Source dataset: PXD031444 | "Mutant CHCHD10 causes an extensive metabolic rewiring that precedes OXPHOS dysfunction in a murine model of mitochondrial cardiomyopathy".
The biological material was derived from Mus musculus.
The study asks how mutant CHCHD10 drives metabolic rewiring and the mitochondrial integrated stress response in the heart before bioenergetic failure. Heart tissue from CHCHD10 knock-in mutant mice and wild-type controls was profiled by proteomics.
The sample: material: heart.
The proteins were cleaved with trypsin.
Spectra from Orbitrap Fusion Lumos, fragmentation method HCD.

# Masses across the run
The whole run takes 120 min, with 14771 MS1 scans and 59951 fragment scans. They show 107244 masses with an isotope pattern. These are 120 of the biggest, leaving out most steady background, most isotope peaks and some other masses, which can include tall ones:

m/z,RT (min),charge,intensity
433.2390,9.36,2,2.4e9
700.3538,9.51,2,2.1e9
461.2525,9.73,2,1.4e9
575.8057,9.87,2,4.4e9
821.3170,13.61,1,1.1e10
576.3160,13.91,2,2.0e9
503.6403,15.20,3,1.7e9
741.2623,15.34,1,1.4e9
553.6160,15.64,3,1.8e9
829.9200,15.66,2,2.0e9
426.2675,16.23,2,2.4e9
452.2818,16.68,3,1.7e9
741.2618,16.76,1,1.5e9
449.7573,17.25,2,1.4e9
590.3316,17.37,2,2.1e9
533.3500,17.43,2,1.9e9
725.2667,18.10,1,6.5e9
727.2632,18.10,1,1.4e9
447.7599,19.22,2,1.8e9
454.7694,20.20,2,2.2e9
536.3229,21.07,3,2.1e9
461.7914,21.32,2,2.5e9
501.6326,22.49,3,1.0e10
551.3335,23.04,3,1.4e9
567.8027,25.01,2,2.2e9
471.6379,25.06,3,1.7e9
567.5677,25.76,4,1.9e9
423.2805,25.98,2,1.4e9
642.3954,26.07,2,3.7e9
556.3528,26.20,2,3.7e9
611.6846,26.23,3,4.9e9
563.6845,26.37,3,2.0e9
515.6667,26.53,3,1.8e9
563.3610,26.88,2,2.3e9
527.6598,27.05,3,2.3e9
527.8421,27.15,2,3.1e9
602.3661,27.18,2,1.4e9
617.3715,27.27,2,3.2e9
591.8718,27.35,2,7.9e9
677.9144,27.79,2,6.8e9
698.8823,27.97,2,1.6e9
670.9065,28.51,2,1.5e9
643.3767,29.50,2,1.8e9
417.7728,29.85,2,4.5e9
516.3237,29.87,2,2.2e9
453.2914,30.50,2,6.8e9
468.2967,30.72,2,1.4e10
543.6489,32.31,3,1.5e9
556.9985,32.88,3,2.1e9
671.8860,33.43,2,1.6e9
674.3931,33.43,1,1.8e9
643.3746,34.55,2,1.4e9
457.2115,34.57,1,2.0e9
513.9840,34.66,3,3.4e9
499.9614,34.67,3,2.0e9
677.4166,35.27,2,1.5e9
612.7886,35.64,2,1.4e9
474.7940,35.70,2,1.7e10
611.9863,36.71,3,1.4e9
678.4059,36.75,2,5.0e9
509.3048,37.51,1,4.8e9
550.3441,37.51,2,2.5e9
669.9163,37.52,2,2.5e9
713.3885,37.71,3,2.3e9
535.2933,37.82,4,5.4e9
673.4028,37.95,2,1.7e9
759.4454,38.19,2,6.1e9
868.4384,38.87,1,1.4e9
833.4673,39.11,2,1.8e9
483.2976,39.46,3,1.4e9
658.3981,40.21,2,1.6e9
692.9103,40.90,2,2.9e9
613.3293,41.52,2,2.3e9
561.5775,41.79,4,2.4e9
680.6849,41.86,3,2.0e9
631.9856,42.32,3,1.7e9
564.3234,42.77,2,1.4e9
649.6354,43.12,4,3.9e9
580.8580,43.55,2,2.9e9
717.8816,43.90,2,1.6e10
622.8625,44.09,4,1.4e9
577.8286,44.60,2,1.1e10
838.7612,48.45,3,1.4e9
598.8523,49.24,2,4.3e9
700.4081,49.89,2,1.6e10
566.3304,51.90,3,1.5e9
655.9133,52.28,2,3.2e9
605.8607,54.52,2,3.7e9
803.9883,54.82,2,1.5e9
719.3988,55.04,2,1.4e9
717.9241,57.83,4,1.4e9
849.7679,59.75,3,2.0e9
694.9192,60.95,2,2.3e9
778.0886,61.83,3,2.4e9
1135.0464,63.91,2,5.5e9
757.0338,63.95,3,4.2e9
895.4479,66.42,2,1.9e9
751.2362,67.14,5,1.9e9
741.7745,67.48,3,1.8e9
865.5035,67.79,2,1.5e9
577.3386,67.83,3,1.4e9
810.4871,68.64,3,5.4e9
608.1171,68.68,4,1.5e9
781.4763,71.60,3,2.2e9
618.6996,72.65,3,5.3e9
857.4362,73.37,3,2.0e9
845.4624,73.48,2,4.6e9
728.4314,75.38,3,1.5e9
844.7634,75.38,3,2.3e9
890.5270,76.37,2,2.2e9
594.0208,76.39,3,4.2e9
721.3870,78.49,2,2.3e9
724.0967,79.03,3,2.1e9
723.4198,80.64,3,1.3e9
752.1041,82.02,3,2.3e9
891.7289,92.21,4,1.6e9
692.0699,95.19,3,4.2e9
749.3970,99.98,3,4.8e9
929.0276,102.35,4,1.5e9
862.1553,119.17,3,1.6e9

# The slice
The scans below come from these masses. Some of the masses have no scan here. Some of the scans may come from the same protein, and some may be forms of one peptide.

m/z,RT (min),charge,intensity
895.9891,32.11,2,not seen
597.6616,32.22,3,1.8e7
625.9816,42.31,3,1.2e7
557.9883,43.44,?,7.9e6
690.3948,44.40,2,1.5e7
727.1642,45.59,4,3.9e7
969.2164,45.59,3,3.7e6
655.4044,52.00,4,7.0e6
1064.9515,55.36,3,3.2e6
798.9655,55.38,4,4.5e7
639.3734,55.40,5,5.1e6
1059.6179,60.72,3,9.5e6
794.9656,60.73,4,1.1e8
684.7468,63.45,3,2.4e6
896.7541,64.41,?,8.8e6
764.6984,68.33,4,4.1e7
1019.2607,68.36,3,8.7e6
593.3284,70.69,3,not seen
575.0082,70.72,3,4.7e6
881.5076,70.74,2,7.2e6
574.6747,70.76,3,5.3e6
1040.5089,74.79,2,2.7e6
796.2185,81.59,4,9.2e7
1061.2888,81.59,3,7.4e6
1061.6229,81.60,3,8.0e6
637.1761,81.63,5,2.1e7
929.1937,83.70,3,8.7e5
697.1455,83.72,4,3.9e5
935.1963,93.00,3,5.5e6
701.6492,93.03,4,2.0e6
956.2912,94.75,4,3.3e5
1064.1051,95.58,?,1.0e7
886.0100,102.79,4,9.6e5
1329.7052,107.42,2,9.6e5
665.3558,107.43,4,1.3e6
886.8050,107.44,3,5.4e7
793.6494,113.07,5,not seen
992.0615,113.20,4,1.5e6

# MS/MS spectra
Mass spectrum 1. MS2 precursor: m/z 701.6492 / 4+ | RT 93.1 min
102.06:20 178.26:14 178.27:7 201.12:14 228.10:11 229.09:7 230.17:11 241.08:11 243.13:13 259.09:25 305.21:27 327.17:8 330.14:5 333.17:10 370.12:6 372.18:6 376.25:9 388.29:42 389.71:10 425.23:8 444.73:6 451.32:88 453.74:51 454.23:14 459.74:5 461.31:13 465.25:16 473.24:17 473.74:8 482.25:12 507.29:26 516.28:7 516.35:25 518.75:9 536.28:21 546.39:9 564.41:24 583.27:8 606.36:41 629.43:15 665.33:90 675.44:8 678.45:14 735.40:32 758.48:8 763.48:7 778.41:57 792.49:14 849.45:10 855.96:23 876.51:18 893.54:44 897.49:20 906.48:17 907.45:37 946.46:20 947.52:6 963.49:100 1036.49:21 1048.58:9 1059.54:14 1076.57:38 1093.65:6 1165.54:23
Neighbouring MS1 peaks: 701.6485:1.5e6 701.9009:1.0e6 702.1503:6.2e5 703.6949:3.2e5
Putative peptide: [TMTpro]-C[Carbamidomethyl]AELEEELK[TMTpro]TVTNNLK[TMTpro] (99%)
From: Tropomyosin alpha-1 chain (Tpm1, P58771)
Annotated peaks: {"665.33": "b3", "451.32": "y1", "778.41": "b4", "893.54": "y5", "907.45": "b5", "305.21": "tag ion", "259.09": "int EE", "564.41": "y2", "855.96": "b9^2", "1165.54": "b7", "1036.49": "b6", "536.28": "b2", "897.49": "b10-18^2", "102.06": "E immonium", "876.51": "y5-17", "906.48": "b10^2", "465.25": "b1", "678.45": "y3", "792.49": "y4", "201.12": "int TV", "243.13": "int EL", "241.08": "int EE-18", "546.39": "y2-18", "675.44": "int ELK[TMTpro]", "763.48": "y8^2", "229.09": "int NN", "372.18": "int ELE", "1093.65": "y7", "330.14": "int TNN"}

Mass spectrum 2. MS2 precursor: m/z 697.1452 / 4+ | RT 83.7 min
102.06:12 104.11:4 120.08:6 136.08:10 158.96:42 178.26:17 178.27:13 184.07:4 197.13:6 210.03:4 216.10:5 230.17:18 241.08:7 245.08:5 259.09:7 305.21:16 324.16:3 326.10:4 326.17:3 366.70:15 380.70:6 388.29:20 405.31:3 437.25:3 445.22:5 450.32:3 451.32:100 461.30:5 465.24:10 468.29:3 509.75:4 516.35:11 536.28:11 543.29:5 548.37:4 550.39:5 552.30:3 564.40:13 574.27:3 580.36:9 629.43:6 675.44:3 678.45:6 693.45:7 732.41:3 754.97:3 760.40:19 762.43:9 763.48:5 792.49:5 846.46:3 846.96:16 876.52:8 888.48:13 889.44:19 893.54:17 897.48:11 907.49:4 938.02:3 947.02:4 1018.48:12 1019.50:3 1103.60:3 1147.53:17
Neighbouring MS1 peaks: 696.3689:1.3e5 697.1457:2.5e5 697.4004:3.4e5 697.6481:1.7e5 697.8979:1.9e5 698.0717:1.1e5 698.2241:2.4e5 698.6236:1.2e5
Relative to scan 1, the neutral mass is about 18.02 Da lighter. The peaks in common include scan 1's b1, b2, y1, y2, y3, y4, y5 and y8^2. Moved by the same mass, divided by the ion's charge: scan 1's b4 to 760.40, b5 to 889.44, b6 to 1018.48, b7 to 1147.53, b9^2 to 846.96.
Putative peptide: [TMTpro]-C[Carbamidomethyl]AE[Dehydrated]LEEELK[TMTpro]TVTNNLK[TMTpro] (90%)
From: Tropomyosin alpha-1 chain (Tpm1, P58771)
Annotated peaks: {"451.32": "y1", "889.44": "b5", "760.40": "b4", "1147.53": "b7", "893.54": "y5", "305.21": "tag ion", "846.96": "b9^2", "888.48": "b10-18^2", "564.40": "y2", "102.06": "E immonium", "1018.48": "b6", "536.28": "b2", "897.48": "b10^2", "465.24": "b1", "876.52": "y5-17", "259.09": "int EE", "241.08": "int EE-18", "678.45": "y3", "792.49": "y4", "216.10": "int TN", "763.48": "y8^2", "947.02": "b11^2", "675.44": "int ELK[TMTpro]", "754.97": "y8-17^2", "732.41": "a4", "938.02": "b11-18^2", "437.25": "a1"}

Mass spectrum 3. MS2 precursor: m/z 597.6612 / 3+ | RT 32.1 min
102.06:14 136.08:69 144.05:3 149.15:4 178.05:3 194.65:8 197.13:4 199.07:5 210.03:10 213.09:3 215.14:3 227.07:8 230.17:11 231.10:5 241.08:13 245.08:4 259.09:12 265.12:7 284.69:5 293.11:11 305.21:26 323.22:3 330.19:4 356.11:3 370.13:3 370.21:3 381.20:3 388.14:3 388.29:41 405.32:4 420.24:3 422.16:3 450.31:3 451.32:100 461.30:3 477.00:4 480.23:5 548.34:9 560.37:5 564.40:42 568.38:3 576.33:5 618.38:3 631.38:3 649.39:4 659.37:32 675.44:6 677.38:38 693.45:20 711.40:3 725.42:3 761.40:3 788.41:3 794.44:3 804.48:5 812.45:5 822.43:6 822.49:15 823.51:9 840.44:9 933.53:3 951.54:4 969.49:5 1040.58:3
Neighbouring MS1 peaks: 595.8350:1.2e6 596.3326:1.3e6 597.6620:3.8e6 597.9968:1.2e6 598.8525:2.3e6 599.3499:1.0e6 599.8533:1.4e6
Putative peptide: EDK[TMTpro]YEEEIK[TMTpro] (99%)
From: Tropomyosin alpha-1 chain (Tpm1, P58771) (or a close relative)
Annotated peaks: {"451.32": "y1", "136.08": "Y immonium", "564.40": "y2", "677.38": "b3", "659.37": "b3-18", "305.21": "tag ion", "693.45": "y3", "822.49": "y4", "102.06": "a1", "241.08": "int EE-18", "259.09": "int EE", "293.11": "int YE", "548.34": "int DK[TMTpro]", "840.44": "b4", "227.07": "b2-18", "265.12": "int YE-28", "822.43": "b4-18", "675.44": "y3-18", "969.49": "b5", "231.10": "int EE-28", "804.48": "y4-18", "812.45": "a4", "330.19": "b3-18^2", "951.54": "y5", "649.39": "a3", "245.08": "b2", "370.13": "int EEE-18", "711.40": "int DK[TMTpro]Y", "388.14": "int EEE", "422.16": "int YEE", "933.53": "y5-18", "725.42": "int K[TMTpro]YE"}

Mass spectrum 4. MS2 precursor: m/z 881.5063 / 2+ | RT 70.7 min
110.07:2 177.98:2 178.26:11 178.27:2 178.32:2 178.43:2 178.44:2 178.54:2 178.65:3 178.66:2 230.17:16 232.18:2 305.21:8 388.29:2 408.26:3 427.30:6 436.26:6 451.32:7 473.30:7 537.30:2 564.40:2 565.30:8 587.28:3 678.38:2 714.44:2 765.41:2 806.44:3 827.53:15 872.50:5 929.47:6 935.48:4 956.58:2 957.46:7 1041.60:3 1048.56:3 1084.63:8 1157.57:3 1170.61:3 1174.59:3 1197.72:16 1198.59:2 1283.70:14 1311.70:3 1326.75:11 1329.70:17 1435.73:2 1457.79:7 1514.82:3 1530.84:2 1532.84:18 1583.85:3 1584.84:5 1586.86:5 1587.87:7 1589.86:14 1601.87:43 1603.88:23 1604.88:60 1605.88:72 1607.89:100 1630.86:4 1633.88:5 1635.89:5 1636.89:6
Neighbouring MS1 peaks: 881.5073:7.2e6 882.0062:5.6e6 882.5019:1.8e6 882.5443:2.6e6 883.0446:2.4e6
Putative peptide: no peptide assigned

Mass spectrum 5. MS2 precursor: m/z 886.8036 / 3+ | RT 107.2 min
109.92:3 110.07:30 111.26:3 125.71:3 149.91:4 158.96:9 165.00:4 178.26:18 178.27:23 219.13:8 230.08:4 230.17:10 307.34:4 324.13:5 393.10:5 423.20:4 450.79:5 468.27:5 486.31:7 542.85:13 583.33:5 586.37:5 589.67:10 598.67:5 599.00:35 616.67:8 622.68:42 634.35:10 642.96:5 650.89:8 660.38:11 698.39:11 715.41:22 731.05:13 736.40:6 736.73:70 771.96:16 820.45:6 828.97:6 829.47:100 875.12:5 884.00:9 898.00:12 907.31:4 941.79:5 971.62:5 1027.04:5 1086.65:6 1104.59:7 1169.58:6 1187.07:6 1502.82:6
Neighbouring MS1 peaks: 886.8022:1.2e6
Putative peptide: [TMTpro]-YK[TMTpro]AISEELDHALNDMTSI (99%)
From: Tropomyosin alpha-1 chain (Tpm1, P58771)
Annotated peaks: {"829.47": "b9^2", "110.07": "H immonium", "715.41": "b7^2", "771.96": "b8^2", "542.85": "b4^2", "898.00": "b10^2", "650.89": "b6^2", "219.13": "y2", "486.31": "b3^2", "1104.59": "b14^2", "468.27": "b1", "324.13": "int DHA", "971.62": "b3", "450.79": "b2^2", "586.37": "b5^2"}

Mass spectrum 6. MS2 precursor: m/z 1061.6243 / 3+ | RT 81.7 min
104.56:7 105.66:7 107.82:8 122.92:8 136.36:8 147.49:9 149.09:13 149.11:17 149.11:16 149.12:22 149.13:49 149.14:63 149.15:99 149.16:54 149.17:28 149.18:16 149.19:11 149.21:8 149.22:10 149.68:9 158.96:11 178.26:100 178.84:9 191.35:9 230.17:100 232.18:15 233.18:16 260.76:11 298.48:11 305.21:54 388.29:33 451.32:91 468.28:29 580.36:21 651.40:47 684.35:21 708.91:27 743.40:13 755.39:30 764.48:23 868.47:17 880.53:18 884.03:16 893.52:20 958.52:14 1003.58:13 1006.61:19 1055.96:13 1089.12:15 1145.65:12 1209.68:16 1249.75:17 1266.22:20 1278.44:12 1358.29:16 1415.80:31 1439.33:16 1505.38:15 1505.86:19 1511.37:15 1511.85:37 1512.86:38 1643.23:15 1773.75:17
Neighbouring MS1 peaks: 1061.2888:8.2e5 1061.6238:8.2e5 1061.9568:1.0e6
Putative peptide: [TMTpro]-YSEALK[TMTpro]DAQEK[TMTpro]LELAEK[TMTpro] as its M+1 isotope (99%)
From: Tropomyosin alpha-1 chain (Tpm1, P58771) (or a close relative)
Annotated peaks: {"451.32": "y1", "305.21": "tag ion", "651.40": "y3", "1415.80": "b7", "755.39": "b4", "468.28": "b1", "764.48": "y4", "684.35": "b3", "580.36": "y2", "1266.22": "b14^2", "893.52": "y5", "1006.61": "y6", "1249.75": "y14^2", "868.47": "b5", "1209.68": "b13^2", "884.03": "y10^2"}

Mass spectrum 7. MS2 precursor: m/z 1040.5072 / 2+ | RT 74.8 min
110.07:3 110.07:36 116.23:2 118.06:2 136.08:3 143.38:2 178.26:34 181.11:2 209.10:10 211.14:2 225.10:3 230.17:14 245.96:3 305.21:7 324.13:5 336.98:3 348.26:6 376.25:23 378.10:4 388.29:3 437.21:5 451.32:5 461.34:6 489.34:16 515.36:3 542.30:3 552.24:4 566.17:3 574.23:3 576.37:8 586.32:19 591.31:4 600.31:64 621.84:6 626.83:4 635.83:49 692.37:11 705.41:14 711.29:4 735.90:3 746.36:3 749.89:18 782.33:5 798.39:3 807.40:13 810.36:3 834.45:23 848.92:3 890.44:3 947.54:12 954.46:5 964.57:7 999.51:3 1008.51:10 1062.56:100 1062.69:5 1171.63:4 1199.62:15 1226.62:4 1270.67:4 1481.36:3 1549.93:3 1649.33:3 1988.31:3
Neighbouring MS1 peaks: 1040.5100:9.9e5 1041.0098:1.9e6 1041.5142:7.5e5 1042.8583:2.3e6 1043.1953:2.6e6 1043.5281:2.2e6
Putative peptide: [TMTpro]-AISEELDHALN[Deamidated]DM[Oxidation]TSI (99%)
From: Tropomyosin alpha-1 chain (Tpm1, P58771)
Annotated peaks: {"1062.56": "b7", "600.31": "b8^2", "635.83": "b9^2", "110.07": "H immonium", "834.45": "b5", "376.25": "b1", "749.89": "b11^2", "489.34": "b2", "1199.62": "b8", "705.41": "b4", "807.40": "b12^2", "947.54": "b6", "692.37": "b10^2", "1008.51": "prec-64^2", "209.10": "int HA", "576.37": "b3", "305.21": "tag ion", "348.26": "a1", "461.34": "a2", "437.21": "int LDHA", "954.46": "y9-64", "324.13": "int DHA", "378.10": "int N[Deamidated]DM[Oxidation]", "591.31": "b8-18^2", "1270.67": "b9", "1171.63": "a8", "626.83": "b9-18^2", "746.36": "y7-64", "810.36": "y7", "798.39": "b12-18^2", "181.11": "int HA-28"}

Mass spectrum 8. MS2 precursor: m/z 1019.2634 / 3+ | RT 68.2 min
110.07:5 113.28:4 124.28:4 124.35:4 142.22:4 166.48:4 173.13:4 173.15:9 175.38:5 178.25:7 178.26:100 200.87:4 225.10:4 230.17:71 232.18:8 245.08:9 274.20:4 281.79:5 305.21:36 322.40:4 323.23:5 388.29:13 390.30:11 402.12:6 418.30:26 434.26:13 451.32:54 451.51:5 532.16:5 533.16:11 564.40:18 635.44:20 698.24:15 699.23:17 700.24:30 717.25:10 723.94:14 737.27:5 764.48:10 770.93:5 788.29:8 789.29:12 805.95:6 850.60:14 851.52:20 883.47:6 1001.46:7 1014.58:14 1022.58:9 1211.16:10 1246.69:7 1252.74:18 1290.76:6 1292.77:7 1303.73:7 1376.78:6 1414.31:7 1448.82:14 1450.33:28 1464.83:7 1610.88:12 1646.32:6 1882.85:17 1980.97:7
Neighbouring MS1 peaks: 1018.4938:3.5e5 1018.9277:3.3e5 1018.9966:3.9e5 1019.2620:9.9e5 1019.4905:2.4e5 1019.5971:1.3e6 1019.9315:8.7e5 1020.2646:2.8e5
Putative peptide: [TMTpro]-LK[TMTpro]GTEDELDK[TMTpro]YSEALK[TMTpro] (99%)
From: Tropomyosin alpha-1 chain (Tpm1, P58771) (or a close relative)
Annotated peaks: {"451.32": "y1", "305.21": "tag ion", "418.30": "b1", "851.52": "y5", "635.44": "y3", "1252.74": "b6", "564.40": "y2", "850.60": "b2", "723.94": "y7^2", "1014.58": "y6", "390.30": "a1", "764.48": "y4", "1246.69": "b14^2"}

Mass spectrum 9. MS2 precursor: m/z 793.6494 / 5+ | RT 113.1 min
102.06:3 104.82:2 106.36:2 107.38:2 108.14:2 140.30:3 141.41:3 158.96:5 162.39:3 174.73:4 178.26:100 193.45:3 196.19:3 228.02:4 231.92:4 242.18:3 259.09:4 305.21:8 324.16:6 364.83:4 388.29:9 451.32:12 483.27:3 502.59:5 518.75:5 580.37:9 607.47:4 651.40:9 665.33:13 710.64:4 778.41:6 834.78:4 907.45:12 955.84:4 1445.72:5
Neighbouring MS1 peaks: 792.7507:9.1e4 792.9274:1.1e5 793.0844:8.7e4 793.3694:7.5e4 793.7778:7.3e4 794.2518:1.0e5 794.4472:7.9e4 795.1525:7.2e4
Relative to scan 1, the neutral mass is about 1160.64 Da heavier. Shared peaks include scan 1's b3, b4, b5 and y1.
Putative peptide: [TMTpro]-C[Carbamidomethyl]AELEEELK[TMTpro]TVTNNLK[TMTpro]SLEAQAEK[TMTpro] (90%)
From: Tropomyosin alpha-1 chain (Tpm1, P58771)
Annotated peaks: {"665.33": "b3", "907.45": "b5", "451.32": "y1", "651.40": "y3", "580.37": "y2", "305.21": "tag ion", "778.41": "b4", "102.06": "E immonium"}

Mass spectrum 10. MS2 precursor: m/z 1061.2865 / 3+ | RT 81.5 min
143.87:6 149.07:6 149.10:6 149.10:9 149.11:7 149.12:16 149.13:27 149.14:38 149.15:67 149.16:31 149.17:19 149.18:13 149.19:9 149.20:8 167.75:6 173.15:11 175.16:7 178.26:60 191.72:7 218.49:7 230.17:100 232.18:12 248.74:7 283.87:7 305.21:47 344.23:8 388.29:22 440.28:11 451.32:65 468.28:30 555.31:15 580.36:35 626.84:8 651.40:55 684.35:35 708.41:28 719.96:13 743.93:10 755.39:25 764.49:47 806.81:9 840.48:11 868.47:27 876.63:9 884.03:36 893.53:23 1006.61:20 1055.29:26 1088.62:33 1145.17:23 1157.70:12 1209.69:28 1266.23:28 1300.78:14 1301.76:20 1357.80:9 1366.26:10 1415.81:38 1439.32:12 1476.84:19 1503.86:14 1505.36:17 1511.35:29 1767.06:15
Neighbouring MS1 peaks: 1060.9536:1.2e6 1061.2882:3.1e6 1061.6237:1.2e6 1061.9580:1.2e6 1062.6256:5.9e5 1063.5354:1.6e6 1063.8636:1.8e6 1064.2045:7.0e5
Putative peptide: [TMTpro]-YSEALK[TMTpro]DAQEK[TMTpro]LELAEK[TMTpro] (99%)
From: Tropomyosin alpha-1 chain (Tpm1, P58771) (or a close relative)
Annotated peaks: {"451.32": "y1", "651.40": "y3", "305.21": "tag ion", "764.49": "y4", "1415.81": "b7", "884.03": "y10^2", "580.36": "y2", "684.35": "b3", "1088.62": "b11^2", "468.28": "b1", "1209.69": "b13^2", "708.41": "b7^2", "1266.23": "b14^2", "868.47": "b5", "1055.29": "prec-18^3", "755.39": "b4", "1145.17": "b12^2", "893.53": "y5", "1006.61": "y6", "1301.76": "b15^2", "555.31": "b2", "1767.06": "y10", "1300.78": "b6", "719.96": "y7^2", "1157.70": "y12^2", "440.28": "a1", "840.48": "a5", "1366.26": "b16^2", "743.93": "b8^2", "1357.80": "y16^2"}

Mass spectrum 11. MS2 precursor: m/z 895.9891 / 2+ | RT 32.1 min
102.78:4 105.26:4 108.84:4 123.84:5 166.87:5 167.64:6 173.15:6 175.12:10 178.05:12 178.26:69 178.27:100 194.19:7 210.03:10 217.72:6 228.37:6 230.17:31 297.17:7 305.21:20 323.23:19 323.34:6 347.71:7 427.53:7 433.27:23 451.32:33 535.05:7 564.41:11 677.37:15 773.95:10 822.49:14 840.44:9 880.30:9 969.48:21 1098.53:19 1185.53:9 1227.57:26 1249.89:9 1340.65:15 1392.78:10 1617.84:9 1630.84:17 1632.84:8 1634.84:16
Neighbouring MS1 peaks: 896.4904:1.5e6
The same neutral mass as scan 3, in a different charge state and at about the same time. The peaks in common include scan 3's b3, b4, b5, y1, y2 and y4.
Putative peptide: EDK[TMTpro]YEEEIK[TMTpro] (99%)
From: Tropomyosin alpha-1 chain (Tpm1, P58771) (or a close relative)
Annotated peaks: {"451.32": "y1", "1227.57": "b7", "969.48": "b5", "305.21": "tag ion", "1098.53": "b6", "1340.65": "b8", "677.37": "b3", "822.49": "y4", "564.41": "y2", "773.95": "y7^2", "840.44": "b4"}

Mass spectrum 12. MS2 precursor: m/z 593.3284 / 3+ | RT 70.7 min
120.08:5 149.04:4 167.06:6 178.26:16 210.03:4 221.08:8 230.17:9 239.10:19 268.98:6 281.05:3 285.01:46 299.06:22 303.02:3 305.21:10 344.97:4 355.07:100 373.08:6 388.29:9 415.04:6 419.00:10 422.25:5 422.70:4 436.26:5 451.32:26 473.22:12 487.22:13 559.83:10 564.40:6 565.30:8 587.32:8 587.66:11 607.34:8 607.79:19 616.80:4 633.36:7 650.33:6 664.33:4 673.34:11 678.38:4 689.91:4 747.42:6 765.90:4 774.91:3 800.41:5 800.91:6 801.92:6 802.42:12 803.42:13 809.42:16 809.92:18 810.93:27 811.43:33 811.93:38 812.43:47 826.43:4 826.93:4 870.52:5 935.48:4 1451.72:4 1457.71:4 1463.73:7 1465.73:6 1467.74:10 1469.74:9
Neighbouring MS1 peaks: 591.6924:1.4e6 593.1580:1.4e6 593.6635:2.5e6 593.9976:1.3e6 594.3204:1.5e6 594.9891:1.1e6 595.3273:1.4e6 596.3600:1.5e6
Putative peptide: not identified

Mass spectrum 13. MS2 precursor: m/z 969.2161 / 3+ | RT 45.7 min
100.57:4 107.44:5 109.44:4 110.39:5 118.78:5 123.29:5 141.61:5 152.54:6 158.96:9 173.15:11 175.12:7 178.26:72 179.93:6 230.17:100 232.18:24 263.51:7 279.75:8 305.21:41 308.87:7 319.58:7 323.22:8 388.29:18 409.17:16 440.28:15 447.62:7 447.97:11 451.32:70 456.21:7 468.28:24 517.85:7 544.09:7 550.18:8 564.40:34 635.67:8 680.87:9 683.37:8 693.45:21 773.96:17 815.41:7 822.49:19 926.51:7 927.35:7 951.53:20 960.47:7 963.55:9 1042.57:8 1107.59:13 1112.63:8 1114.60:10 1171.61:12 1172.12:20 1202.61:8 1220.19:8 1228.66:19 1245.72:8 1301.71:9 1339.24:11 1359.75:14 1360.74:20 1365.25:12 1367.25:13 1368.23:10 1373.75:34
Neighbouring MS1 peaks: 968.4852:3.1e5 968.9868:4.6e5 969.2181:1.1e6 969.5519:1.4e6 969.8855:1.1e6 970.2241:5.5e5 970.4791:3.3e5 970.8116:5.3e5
Against scan 11, this peptide measures about 1114.66 Da heavier. Shared peaks include that scan's y1, y2, y4 and y7^2.
Putative peptide: [TMTpro]-YSQK[TMTpro]EDK[TMTpro]YEEEIK[TMTpro] (99%)
From: Tropomyosin alpha-1 chain (Tpm1, P58771) (or a close relative)
Annotated peaks: {"451.32": "y1", "305.21": "tag ion", "564.40": "y2", "468.28": "b1", "693.45": "y3", "1360.74": "b6 isotope", "1172.12": "b11^2 isotope", "951.53": "y5", "822.49": "y4", "773.96": "y7^2", "440.28": "a1", "1359.75": "b6", "1171.61": "b11^2", "1114.60": "y6", "963.55": "prec-17^3", "683.37": "b3", "1042.57": "b9^2"}

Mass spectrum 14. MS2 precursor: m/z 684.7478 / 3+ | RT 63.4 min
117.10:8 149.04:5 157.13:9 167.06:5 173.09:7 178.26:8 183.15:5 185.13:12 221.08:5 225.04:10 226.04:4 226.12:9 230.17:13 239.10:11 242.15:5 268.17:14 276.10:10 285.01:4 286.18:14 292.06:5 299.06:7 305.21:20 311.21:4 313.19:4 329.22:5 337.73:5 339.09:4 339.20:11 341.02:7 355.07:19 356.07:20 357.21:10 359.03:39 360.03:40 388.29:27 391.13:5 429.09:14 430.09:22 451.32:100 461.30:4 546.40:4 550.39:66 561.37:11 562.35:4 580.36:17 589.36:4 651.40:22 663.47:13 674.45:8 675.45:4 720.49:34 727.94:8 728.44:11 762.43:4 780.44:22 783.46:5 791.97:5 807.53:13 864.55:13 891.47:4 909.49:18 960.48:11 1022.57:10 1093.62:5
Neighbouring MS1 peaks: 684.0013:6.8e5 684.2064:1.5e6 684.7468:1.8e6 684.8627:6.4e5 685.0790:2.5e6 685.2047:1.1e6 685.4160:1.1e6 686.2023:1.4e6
Putative peptide: LATALQK[TMTpro]LEEAEK[TMTpro] (99%)
From: Tropomyosin alpha-1 chain (Tpm1, P58771) (or a close relative)
Annotated peaks: {"451.32": "y1", "780.44": "y4", "651.40": "y3", "305.21": "tag ion", "909.49": "y5", "580.36": "y2", "268.17": "b3-18", "286.18": "b3", "185.13": "b2", "728.44": "y7^2 isotope", "339.20": "b4-18", "357.21": "b4", "1022.57": "y6", "157.13": "a2", "674.45": "int LQK[TMTpro]", "727.94": "y7^2", "783.46": "y8-17^2", "791.97": "y8^2", "329.22": "a4", "762.43": "y4-18", "891.47": "y5-18", "562.35": "y2-18", "313.19": "int ALQ"}

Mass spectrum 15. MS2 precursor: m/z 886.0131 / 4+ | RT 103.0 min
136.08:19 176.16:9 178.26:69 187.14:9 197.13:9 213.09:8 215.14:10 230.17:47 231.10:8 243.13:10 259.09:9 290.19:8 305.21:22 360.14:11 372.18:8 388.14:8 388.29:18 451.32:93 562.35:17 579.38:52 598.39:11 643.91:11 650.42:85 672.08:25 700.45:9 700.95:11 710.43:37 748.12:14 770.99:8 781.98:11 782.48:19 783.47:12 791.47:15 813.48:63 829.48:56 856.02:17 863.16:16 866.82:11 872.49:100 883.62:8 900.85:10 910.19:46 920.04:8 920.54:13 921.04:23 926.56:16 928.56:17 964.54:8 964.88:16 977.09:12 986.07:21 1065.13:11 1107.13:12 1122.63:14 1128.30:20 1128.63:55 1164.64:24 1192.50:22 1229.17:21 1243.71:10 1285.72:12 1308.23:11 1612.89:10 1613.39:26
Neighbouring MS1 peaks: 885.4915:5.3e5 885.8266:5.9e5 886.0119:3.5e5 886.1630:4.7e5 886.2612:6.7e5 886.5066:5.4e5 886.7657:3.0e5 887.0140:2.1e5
Putative peptide: [TMTpro]-SVTK[TMTpro]LEK[TMTpro]SIDDLEDELYAQK[TMTpro] (90%)
From: Tropomyosin alpha-1 chain (Tpm1, P58771)
Annotated peaks: {"872.49": "b15^3", "451.32": "y1", "650.42": "y3", "813.48": "y4", "829.48": "b14^3", "579.38": "y2", "910.19": "b16^3", "710.43": "b11^3", "672.08": "b10^3", "305.21": "tag ion", "136.08": "Y immonium", "562.35": "y2-17", "964.88": "b17^3 isotope", "926.56": "y5", "748.12": "b12^3", "1065.13": "b11^2", "1308.23": "b15^2", "243.13": "int LE", "1243.71": "b14^2", "215.14": "int LE-28", "964.54": "b17^3", "290.19": "y2^2"}

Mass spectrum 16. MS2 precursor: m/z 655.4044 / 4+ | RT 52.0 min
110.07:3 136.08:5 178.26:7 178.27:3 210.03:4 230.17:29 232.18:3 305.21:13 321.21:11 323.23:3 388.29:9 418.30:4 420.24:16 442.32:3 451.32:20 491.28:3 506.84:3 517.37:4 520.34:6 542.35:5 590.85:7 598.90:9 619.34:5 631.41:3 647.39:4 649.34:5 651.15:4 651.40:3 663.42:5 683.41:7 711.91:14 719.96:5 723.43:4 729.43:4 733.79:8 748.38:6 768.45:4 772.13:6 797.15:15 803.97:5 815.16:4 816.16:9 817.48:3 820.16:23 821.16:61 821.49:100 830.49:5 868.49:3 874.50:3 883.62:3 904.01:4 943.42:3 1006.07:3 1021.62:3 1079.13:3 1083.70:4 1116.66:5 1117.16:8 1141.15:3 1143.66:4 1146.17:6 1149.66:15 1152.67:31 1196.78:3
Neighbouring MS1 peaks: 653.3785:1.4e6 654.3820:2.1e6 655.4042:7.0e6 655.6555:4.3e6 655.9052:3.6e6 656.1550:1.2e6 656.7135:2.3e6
Putative peptide: [TMTpro]-DAQEK[TMTpro]LELAEK[TMTpro]K[TMTpro] (99%)
From: Tropomyosin alpha-1 chain (Tpm1, P58771) (or a close relative)
Annotated peaks: {"451.32": "y1", "420.24": "b1", "711.91": "b7^2", "305.21": "tag ion", "598.90": "y5^2", "733.79": "y11^3", "590.85": "b5^2", "748.38": "b4", "663.42": "y6^2", "803.97": "b9^2", "542.35": "y4^2", "619.34": "b3", "719.96": "y7^2", "651.15": "prec-17^4", "768.45": "b8^2", "647.39": "b6^2", "723.43": "b11^3", "1083.70": "y4", "883.62": "y2", "868.49": "b10^2", "506.84": "y3^2", "1196.78": "y5", "491.28": "b2", "651.40": "prec-17^4 isotope", "442.32": "y2^2"}

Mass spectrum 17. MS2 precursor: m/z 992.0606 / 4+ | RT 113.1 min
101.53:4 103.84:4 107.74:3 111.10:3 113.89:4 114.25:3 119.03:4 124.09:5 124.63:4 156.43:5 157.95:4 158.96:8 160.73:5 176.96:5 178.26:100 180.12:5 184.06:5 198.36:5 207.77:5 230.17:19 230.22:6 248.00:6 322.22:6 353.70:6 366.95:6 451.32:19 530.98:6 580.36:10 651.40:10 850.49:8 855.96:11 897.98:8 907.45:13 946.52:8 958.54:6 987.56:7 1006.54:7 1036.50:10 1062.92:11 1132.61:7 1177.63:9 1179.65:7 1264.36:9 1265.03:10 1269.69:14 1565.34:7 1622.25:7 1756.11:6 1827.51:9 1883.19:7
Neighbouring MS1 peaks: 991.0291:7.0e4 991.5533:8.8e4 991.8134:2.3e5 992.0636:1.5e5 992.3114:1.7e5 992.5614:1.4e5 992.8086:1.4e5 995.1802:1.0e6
Putative peptide: [TMTpro]-C[Carbamidomethyl]AELEEELK[TMTpro]TVTNNLK[TMTpro]SLEAQAEK[TMTpro] as its M+1 isotope (85%); anything else (15%)
From: Tropomyosin alpha-1 chain (Tpm1, P58771)
Annotated peaks: {"451.32": "y1", "907.45": "b5", "1062.92": "y20^3", "855.96": "b9^2", "651.40": "y3", "1036.50": "b6", "580.36": "y2", "897.98": "b10-17^2", "850.49": "y5", "1179.65": "y8", "1006.54": "b12^2", "987.56": "prec-17^4"}

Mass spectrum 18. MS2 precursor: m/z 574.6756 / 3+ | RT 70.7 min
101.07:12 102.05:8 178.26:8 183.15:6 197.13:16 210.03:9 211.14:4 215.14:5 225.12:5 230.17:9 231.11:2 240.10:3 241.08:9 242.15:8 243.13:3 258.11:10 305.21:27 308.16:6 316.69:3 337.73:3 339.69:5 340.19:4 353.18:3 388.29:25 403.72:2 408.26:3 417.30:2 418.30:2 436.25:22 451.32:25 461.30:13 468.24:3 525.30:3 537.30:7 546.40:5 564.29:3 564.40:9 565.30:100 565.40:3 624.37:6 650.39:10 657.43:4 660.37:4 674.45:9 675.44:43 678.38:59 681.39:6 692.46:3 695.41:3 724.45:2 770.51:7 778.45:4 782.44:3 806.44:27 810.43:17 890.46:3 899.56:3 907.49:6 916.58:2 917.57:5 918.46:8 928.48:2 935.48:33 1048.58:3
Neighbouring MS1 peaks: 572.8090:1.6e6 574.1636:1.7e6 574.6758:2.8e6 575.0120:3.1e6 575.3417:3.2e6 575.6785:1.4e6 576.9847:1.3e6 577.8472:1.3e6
Putative peptide: none found

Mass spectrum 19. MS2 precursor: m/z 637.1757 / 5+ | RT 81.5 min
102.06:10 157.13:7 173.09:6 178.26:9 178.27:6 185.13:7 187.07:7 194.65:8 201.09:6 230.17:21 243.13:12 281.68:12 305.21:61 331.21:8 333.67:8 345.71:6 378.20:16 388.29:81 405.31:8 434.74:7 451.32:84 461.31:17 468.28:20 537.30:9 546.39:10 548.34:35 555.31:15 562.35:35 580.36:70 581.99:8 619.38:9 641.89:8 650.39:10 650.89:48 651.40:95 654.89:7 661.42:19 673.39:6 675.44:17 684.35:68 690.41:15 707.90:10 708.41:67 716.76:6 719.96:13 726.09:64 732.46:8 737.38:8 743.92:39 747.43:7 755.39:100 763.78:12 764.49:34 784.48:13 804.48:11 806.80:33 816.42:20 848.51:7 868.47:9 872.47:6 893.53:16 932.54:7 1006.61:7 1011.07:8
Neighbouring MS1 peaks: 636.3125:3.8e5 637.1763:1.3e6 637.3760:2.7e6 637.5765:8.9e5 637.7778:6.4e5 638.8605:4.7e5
Same neutral mass as scan 10, at another charge and at about the same time. Shared peaks include that scan's b8^2, y1, y2, y3, y4, y5, y6 and y7^2.
Putative peptide: [TMTpro]-YSEALK[TMTpro]DAQEK[TMTpro]LELAEK[TMTpro] (99%)
From: Tropomyosin alpha-1 chain (Tpm1, P58771) (or a close relative)
Annotated peaks: {"755.39": "b4", "651.40": "y3", "451.32": "y1", "580.36": "y2", "684.35": "b3", "708.41": "b7^2", "726.09": "b11^3", "305.21": "tag ion", "650.89": "b6^2", "743.92": "b8^2", "562.35": "y2-18", "548.34": "int K[TMTpro]D", "764.49": "y4", "806.80": "b13^3", "468.28": "b1", "661.42": "int LK[TMTpro]D", "675.44": "int EK[TMTpro]L", "893.53": "y5", "555.31": "b2", "690.41": "int QEK[TMTpro]", "784.48": "y8^2", "719.96": "y7^2", "281.68": "y2-18^2", "763.78": "b12^3", "243.13": "int LE", "804.48": "int EK[TMTpro]LE", "102.06": "E immonium", "546.39": "int LK[TMTpro]", "619.38": "int K[TMTpro]DA", "868.47": "b5", "537.30": "b2-18", "732.46": "int ALK[TMTpro]D", "737.38": "b4-18", "641.89": "b6-18^2", "157.13": "int AL-28", "187.07": "int DA", "1006.61": "y6", "185.13": "int AL", "932.54": "y11-18^2", "848.51": "y9^2", "747.43": "int K[TMTpro]DAQ", "872.47": "b10^2", "173.09": "int EA-28", "201.09": "int EA"}

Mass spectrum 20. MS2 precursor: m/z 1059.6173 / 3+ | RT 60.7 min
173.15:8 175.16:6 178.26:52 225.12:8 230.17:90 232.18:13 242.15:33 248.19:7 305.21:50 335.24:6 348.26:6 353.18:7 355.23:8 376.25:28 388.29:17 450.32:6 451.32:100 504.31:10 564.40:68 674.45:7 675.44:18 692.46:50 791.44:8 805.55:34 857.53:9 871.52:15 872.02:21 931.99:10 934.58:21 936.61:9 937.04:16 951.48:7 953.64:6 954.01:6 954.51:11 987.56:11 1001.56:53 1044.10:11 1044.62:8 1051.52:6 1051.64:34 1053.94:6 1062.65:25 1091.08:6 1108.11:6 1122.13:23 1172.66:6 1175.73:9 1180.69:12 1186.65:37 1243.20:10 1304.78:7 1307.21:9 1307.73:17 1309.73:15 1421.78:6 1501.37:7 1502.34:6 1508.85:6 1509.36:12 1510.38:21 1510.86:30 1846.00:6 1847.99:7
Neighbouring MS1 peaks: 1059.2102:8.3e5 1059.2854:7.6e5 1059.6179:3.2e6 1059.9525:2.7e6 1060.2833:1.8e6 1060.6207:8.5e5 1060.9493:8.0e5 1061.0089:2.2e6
Putative peptide: [TMTpro]-AQK[TMTpro]DEEK[TMTpro]MEIQEIQLK[TMTpro] (99%)
From: Tropomyosin alpha-1 chain (Tpm1, P58771)
Annotated peaks: {"451.32": "y1", "564.40": "y2", "1001.56": "b9^2", "692.46": "y3", "305.21": "tag ion", "1186.65": "b12^2", "1051.64": "b4", "805.55": "y4", "242.15": "int IQ", "376.25": "b1", "1062.65": "y6", "1122.13": "b11^2", "872.02": "b7^2 isotope", "934.58": "y5", "675.44": "y3-17", "1307.73": "b14^2 isotope", "937.04": "b8^2", "871.52": "b7^2", "1309.73": "b6", "1180.69": "b5", "504.31": "b2", "1243.20": "b13^2", "1175.73": "y7", "936.61": "b3", "1307.21": "b14^2", "355.23": "int IQL", "1304.78": "y8", "674.45": "y3-18", "1053.94": "prec-17^3", "348.26": "a1"}

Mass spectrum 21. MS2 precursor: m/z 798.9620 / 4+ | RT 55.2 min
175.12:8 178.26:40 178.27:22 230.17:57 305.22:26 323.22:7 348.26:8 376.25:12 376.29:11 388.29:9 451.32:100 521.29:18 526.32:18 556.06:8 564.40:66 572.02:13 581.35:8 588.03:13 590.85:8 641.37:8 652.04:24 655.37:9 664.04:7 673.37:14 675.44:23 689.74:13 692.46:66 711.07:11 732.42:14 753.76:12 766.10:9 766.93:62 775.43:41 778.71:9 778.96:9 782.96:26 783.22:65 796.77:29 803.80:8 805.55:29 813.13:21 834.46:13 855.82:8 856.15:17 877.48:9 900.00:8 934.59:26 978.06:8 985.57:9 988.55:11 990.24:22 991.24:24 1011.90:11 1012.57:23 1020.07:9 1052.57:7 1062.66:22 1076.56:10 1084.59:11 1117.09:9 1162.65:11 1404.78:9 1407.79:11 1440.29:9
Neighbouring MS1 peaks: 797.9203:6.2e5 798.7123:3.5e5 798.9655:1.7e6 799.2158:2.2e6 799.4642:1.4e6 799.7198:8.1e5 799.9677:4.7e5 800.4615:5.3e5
Compared with scan 20, the neutral mass is about 15.99 Da heavier. Recurring here: that scan's b1, y1, y2, y3, y4, y5 and y6.
Putative peptide: [TMTpro]-AQK[TMTpro]DEEK[TMTpro]M[Oxidation]EIQEIQLK[TMTpro] (99%)
From: Tropomyosin alpha-1 chain (Tpm1, P58771)
Annotated peaks: {"451.32": "y1", "564.40": "y2", "692.46": "y3", "783.22": "prec-64^4 isotope", "805.55": "y4", "796.77": "b12^3", "782.96": "prec-64^4", "305.22": "tag ion", "934.59": "y5", "675.44": "y3-17", "1062.66": "y6", "526.32": "b4^2", "673.37": "b9^3", "834.46": "b13^3", "753.76": "b11^3", "376.25": "b1", "711.07": "b10^3", "655.37": "b6^2", "581.35": "b7^3", "348.26": "a1", "590.85": "b5^2"}

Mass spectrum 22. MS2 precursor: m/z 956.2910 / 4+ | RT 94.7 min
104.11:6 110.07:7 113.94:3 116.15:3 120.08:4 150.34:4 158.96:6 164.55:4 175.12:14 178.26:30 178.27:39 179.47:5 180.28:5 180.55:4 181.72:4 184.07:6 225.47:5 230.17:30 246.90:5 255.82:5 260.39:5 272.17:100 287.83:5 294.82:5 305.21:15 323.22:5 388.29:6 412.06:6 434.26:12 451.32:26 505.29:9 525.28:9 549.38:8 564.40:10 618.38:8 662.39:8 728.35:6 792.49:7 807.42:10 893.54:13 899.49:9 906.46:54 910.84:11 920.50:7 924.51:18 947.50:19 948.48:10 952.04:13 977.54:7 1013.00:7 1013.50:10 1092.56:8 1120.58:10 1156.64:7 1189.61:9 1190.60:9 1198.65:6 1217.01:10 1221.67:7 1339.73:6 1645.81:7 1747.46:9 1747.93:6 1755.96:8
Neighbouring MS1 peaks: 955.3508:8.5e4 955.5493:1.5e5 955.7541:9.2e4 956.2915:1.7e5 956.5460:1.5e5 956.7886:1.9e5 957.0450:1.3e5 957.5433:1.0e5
Against scan 1, this peptide measures about 1018.57 Da heavier. Recurring here: scan 1's y1, y2, y4 and y5.
Putative peptide: [TMTpro]-AELSEGK[TMTpro]C[Carbamidomethyl]AELEEELK[TMTpro]TVTNNLK[TMTpro] (90%)
From: Tropomyosin alpha-1 chain (Tpm1, P58771)
Annotated peaks: {"451.32": "y1", "305.21": "tag ion", "893.54": "y5", "952.04": "prec-17^4", "564.40": "y2", "505.29": "b2", "618.38": "b3", "662.39": "b7^2", "1092.56": "b14^2", "792.49": "y4"}

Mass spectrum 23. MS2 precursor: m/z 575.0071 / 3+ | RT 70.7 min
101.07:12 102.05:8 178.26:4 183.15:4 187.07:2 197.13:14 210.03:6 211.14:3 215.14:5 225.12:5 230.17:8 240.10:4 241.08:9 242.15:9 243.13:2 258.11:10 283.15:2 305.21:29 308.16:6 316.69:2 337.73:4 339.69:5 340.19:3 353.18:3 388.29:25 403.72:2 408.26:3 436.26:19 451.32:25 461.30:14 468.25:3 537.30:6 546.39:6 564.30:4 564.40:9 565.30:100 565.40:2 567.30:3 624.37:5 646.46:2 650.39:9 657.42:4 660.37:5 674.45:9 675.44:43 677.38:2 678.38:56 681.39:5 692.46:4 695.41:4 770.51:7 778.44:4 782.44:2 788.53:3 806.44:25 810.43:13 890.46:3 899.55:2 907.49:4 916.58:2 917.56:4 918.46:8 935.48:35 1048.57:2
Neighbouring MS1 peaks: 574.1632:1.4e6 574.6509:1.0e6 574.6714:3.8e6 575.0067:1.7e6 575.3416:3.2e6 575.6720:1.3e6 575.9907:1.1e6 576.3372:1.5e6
Putative peptide: [TMTpro]-MELQEIQ[Ammonia-loss]LK[TMTpro] (35%); [TMTpro]-MEIQEIQ[Ammonia-loss]LK[TMTpro] (35%); anything else (30%)
From: Tropomyosin alpha-1 chain (Tpm1, P58771) (or a close relative), if the peptide is right
Annotated peaks, taking the likeliest candidate: {"565.30": "b2", "678.38": "b3", "675.44": "y3", "935.48": "b5", "305.21": "tag ion", "451.32": "y1", "806.44": "b4", "436.26": "b1", "197.13": "int IQ[Ammonia-loss]-28", "101.07": "Q immonium", "258.11": "int QE", "650.39": "a3", "564.40": "y2", "242.15": "int LQ", "102.05": "E immonium", "918.46": "b5-17", "770.51": "y4-18", "546.39": "y2-18", "537.30": "a2", "225.12": "int IQ[Ammonia-loss]", "215.14": "int EL-28", "660.37": "b3-18", "778.44": "a4", "917.56": "y5", "907.49": "a5", "657.42": "y3-18", "240.10": "int QE-18", "408.26": "a1", "788.53": "y4", "243.13": "int EL", "899.55": "y5-18", "1048.57": "b6"}

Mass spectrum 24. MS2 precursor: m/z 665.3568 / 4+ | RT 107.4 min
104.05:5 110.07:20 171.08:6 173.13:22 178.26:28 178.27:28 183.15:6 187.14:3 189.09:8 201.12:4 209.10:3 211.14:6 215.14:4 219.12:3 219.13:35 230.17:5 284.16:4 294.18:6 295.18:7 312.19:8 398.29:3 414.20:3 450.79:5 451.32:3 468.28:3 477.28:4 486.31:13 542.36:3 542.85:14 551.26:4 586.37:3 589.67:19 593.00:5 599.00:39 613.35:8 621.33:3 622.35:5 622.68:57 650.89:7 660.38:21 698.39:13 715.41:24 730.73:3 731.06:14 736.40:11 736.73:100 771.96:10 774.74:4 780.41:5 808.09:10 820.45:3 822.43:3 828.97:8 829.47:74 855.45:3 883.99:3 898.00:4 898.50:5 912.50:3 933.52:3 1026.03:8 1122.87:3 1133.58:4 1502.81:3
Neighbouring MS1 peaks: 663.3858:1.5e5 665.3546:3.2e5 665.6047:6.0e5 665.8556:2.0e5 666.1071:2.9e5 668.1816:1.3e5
Same neutral mass as scan 5, in a different charge state and at about the same time. Shared peaks include that scan's b4^2, b5^2, b6^2, b7^2, b8^2, b9^2, b10^2 and y2.
Putative peptide: [TMTpro]-YK[TMTpro]AISEELDHALNDMTSI (99%)
From: Tropomyosin alpha-1 chain (Tpm1, P58771)
Annotated peaks: {"736.73": "b14^3", "829.47": "b9^2", "622.68": "b11^3", "599.00": "b10^3", "219.13": "y2", "715.41": "b7^2", "660.38": "b12^3", "110.07": "H immonium", "542.85": "b4^2", "698.39": "b13^3", "486.31": "b3^2", "771.96": "b8^2", "189.09": "int TS", "650.89": "b6^2", "171.08": "int TS-18", "450.79": "b2^2", "104.05": "M immonium", "898.50": "b10^2 isotope", "780.41": "b15^3", "201.12": "y2-18", "898.00": "b10^2", "933.52": "b11^2", "414.20": "int ALND", "468.28": "b1", "209.10": "int HA", "586.37": "b5^2"}

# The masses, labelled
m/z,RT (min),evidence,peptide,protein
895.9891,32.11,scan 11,EDK[TMTpro]YEEEIK[TMTpro],Tpm1 (or a close relative)
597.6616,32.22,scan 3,EDK[TMTpro]YEEEIK[TMTpro],Tpm1 (or a close relative)
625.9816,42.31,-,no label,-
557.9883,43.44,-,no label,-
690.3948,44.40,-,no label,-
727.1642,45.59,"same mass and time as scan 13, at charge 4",[TMTpro]-YSQK[TMTpro]EDK[TMTpro]YEEEIK[TMTpro],Tpm1 (or a close relative)
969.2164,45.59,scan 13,[TMTpro]-YSQK[TMTpro]EDK[TMTpro]YEEEIK[TMTpro],Tpm1 (or a close relative)
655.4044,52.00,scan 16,[TMTpro]-DAQEK[TMTpro]LELAEK[TMTpro]K[TMTpro],Tpm1 (or a close relative)
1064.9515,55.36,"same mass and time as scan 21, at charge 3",[TMTpro]-AQK[TMTpro]DEEK[TMTpro]M[Oxidation]EIQEIQLK[TMTpro],Tpm1
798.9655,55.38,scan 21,[TMTpro]-AQK[TMTpro]DEEK[TMTpro]M[Oxidation]EIQEIQLK[TMTpro],Tpm1
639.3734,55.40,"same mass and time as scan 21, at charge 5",[TMTpro]-AQK[TMTpro]DEEK[TMTpro]M[Oxidation]EIQEIQLK[TMTpro],Tpm1
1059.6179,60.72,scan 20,[TMTpro]-AQK[TMTpro]DEEK[TMTpro]MEIQEIQLK[TMTpro],Tpm1
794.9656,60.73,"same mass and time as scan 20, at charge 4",[TMTpro]-AQK[TMTpro]DEEK[TMTpro]MEIQEIQLK[TMTpro],Tpm1
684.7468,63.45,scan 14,LATALQK[TMTpro]LEEAEK[TMTpro],Tpm1 (or a close relative)
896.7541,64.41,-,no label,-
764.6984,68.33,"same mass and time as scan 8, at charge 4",[TMTpro]-LK[TMTpro]GTEDELDK[TMTpro]YSEALK[TMTpro],Tpm1 (or a close relative)
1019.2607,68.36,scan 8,[TMTpro]-LK[TMTpro]GTEDELDK[TMTpro]YSEALK[TMTpro],Tpm1 (or a close relative)
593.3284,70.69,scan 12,no label,-
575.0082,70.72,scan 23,[TMTpro]-MELQEIQ[Ammonia-loss]LK[TMTpro] (only a guess),"Tpm1 (or a close relative), if the peptide is right"
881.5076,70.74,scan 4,no label,-
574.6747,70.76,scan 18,no label,-
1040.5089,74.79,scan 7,[TMTpro]-AISEELDHALN[Deamidated]DM[Oxidation]TSI,Tpm1
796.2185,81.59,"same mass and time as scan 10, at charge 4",[TMTpro]-YSEALK[TMTpro]DAQEK[TMTpro]LELAEK[TMTpro],Tpm1 (or a close relative)
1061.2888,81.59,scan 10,[TMTpro]-YSEALK[TMTpro]DAQEK[TMTpro]LELAEK[TMTpro],Tpm1 (or a close relative)
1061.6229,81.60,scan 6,[TMTpro]-YSEALK[TMTpro]DAQEK[TMTpro]LELAEK[TMTpro] as its M+1 isotope,Tpm1 (or a close relative)
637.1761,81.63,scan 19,[TMTpro]-YSEALK[TMTpro]DAQEK[TMTpro]LELAEK[TMTpro],Tpm1 (or a close relative)
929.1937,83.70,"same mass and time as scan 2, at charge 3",[TMTpro]-C[Carbamidomethyl]AE[Dehydrated]LEEELK[TMTpro]TVTNNLK[TMTpro],Tpm1
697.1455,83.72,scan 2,[TMTpro]-C[Carbamidomethyl]AE[Dehydrated]LEEELK[TMTpro]TVTNNLK[TMTpro],Tpm1
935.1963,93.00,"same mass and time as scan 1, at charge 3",[TMTpro]-C[Carbamidomethyl]AELEEELK[TMTpro]TVTNNLK[TMTpro],Tpm1
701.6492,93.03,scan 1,[TMTpro]-C[Carbamidomethyl]AELEEELK[TMTpro]TVTNNLK[TMTpro],Tpm1
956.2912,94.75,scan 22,[TMTpro]-AELSEGK[TMTpro]C[Carbamidomethyl]AELEEELK[TMTpro]TVTNNLK[TMTpro],Tpm1
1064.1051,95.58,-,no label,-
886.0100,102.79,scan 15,[TMTpro]-SVTK[TMTpro]LEK[TMTpro]SIDDLEDELYAQK[TMTpro],Tpm1
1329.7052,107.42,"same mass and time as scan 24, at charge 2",[TMTpro]-YK[TMTpro]AISEELDHALNDMTSI,Tpm1
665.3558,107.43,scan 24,[TMTpro]-YK[TMTpro]AISEELDHALNDMTSI,Tpm1
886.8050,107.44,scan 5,[TMTpro]-YK[TMTpro]AISEELDHALNDMTSI,Tpm1
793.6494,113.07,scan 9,[TMTpro]-C[Carbamidomethyl]AELEEELK[TMTpro]TVTNNLK[TMTpro]SLEAQAEK[TMTpro],Tpm1
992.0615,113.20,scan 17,[TMTpro]-C[Carbamidomethyl]AELEEELK[TMTpro]TVTNNLK[TMTpro]SLEAQAEK[TMTpro] as its M+1 isotope,Tpm1

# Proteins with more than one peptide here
- Scans 1, 2, 3, 5, 6, 7, 8, 9, 10, 11, 13, 14, 15, 16, 17, 19, 20, 21, 22 and 24: 13 peptides of Tropomyosin alpha-1 chain (Tpm1, P58771). These scans cover residues 50-77, 106-118, 134-149, 183-226, 245-264 and 267-284 of its 284 residues. 6 of the peptides could also come from a close relative. Scan 23 may belong here too.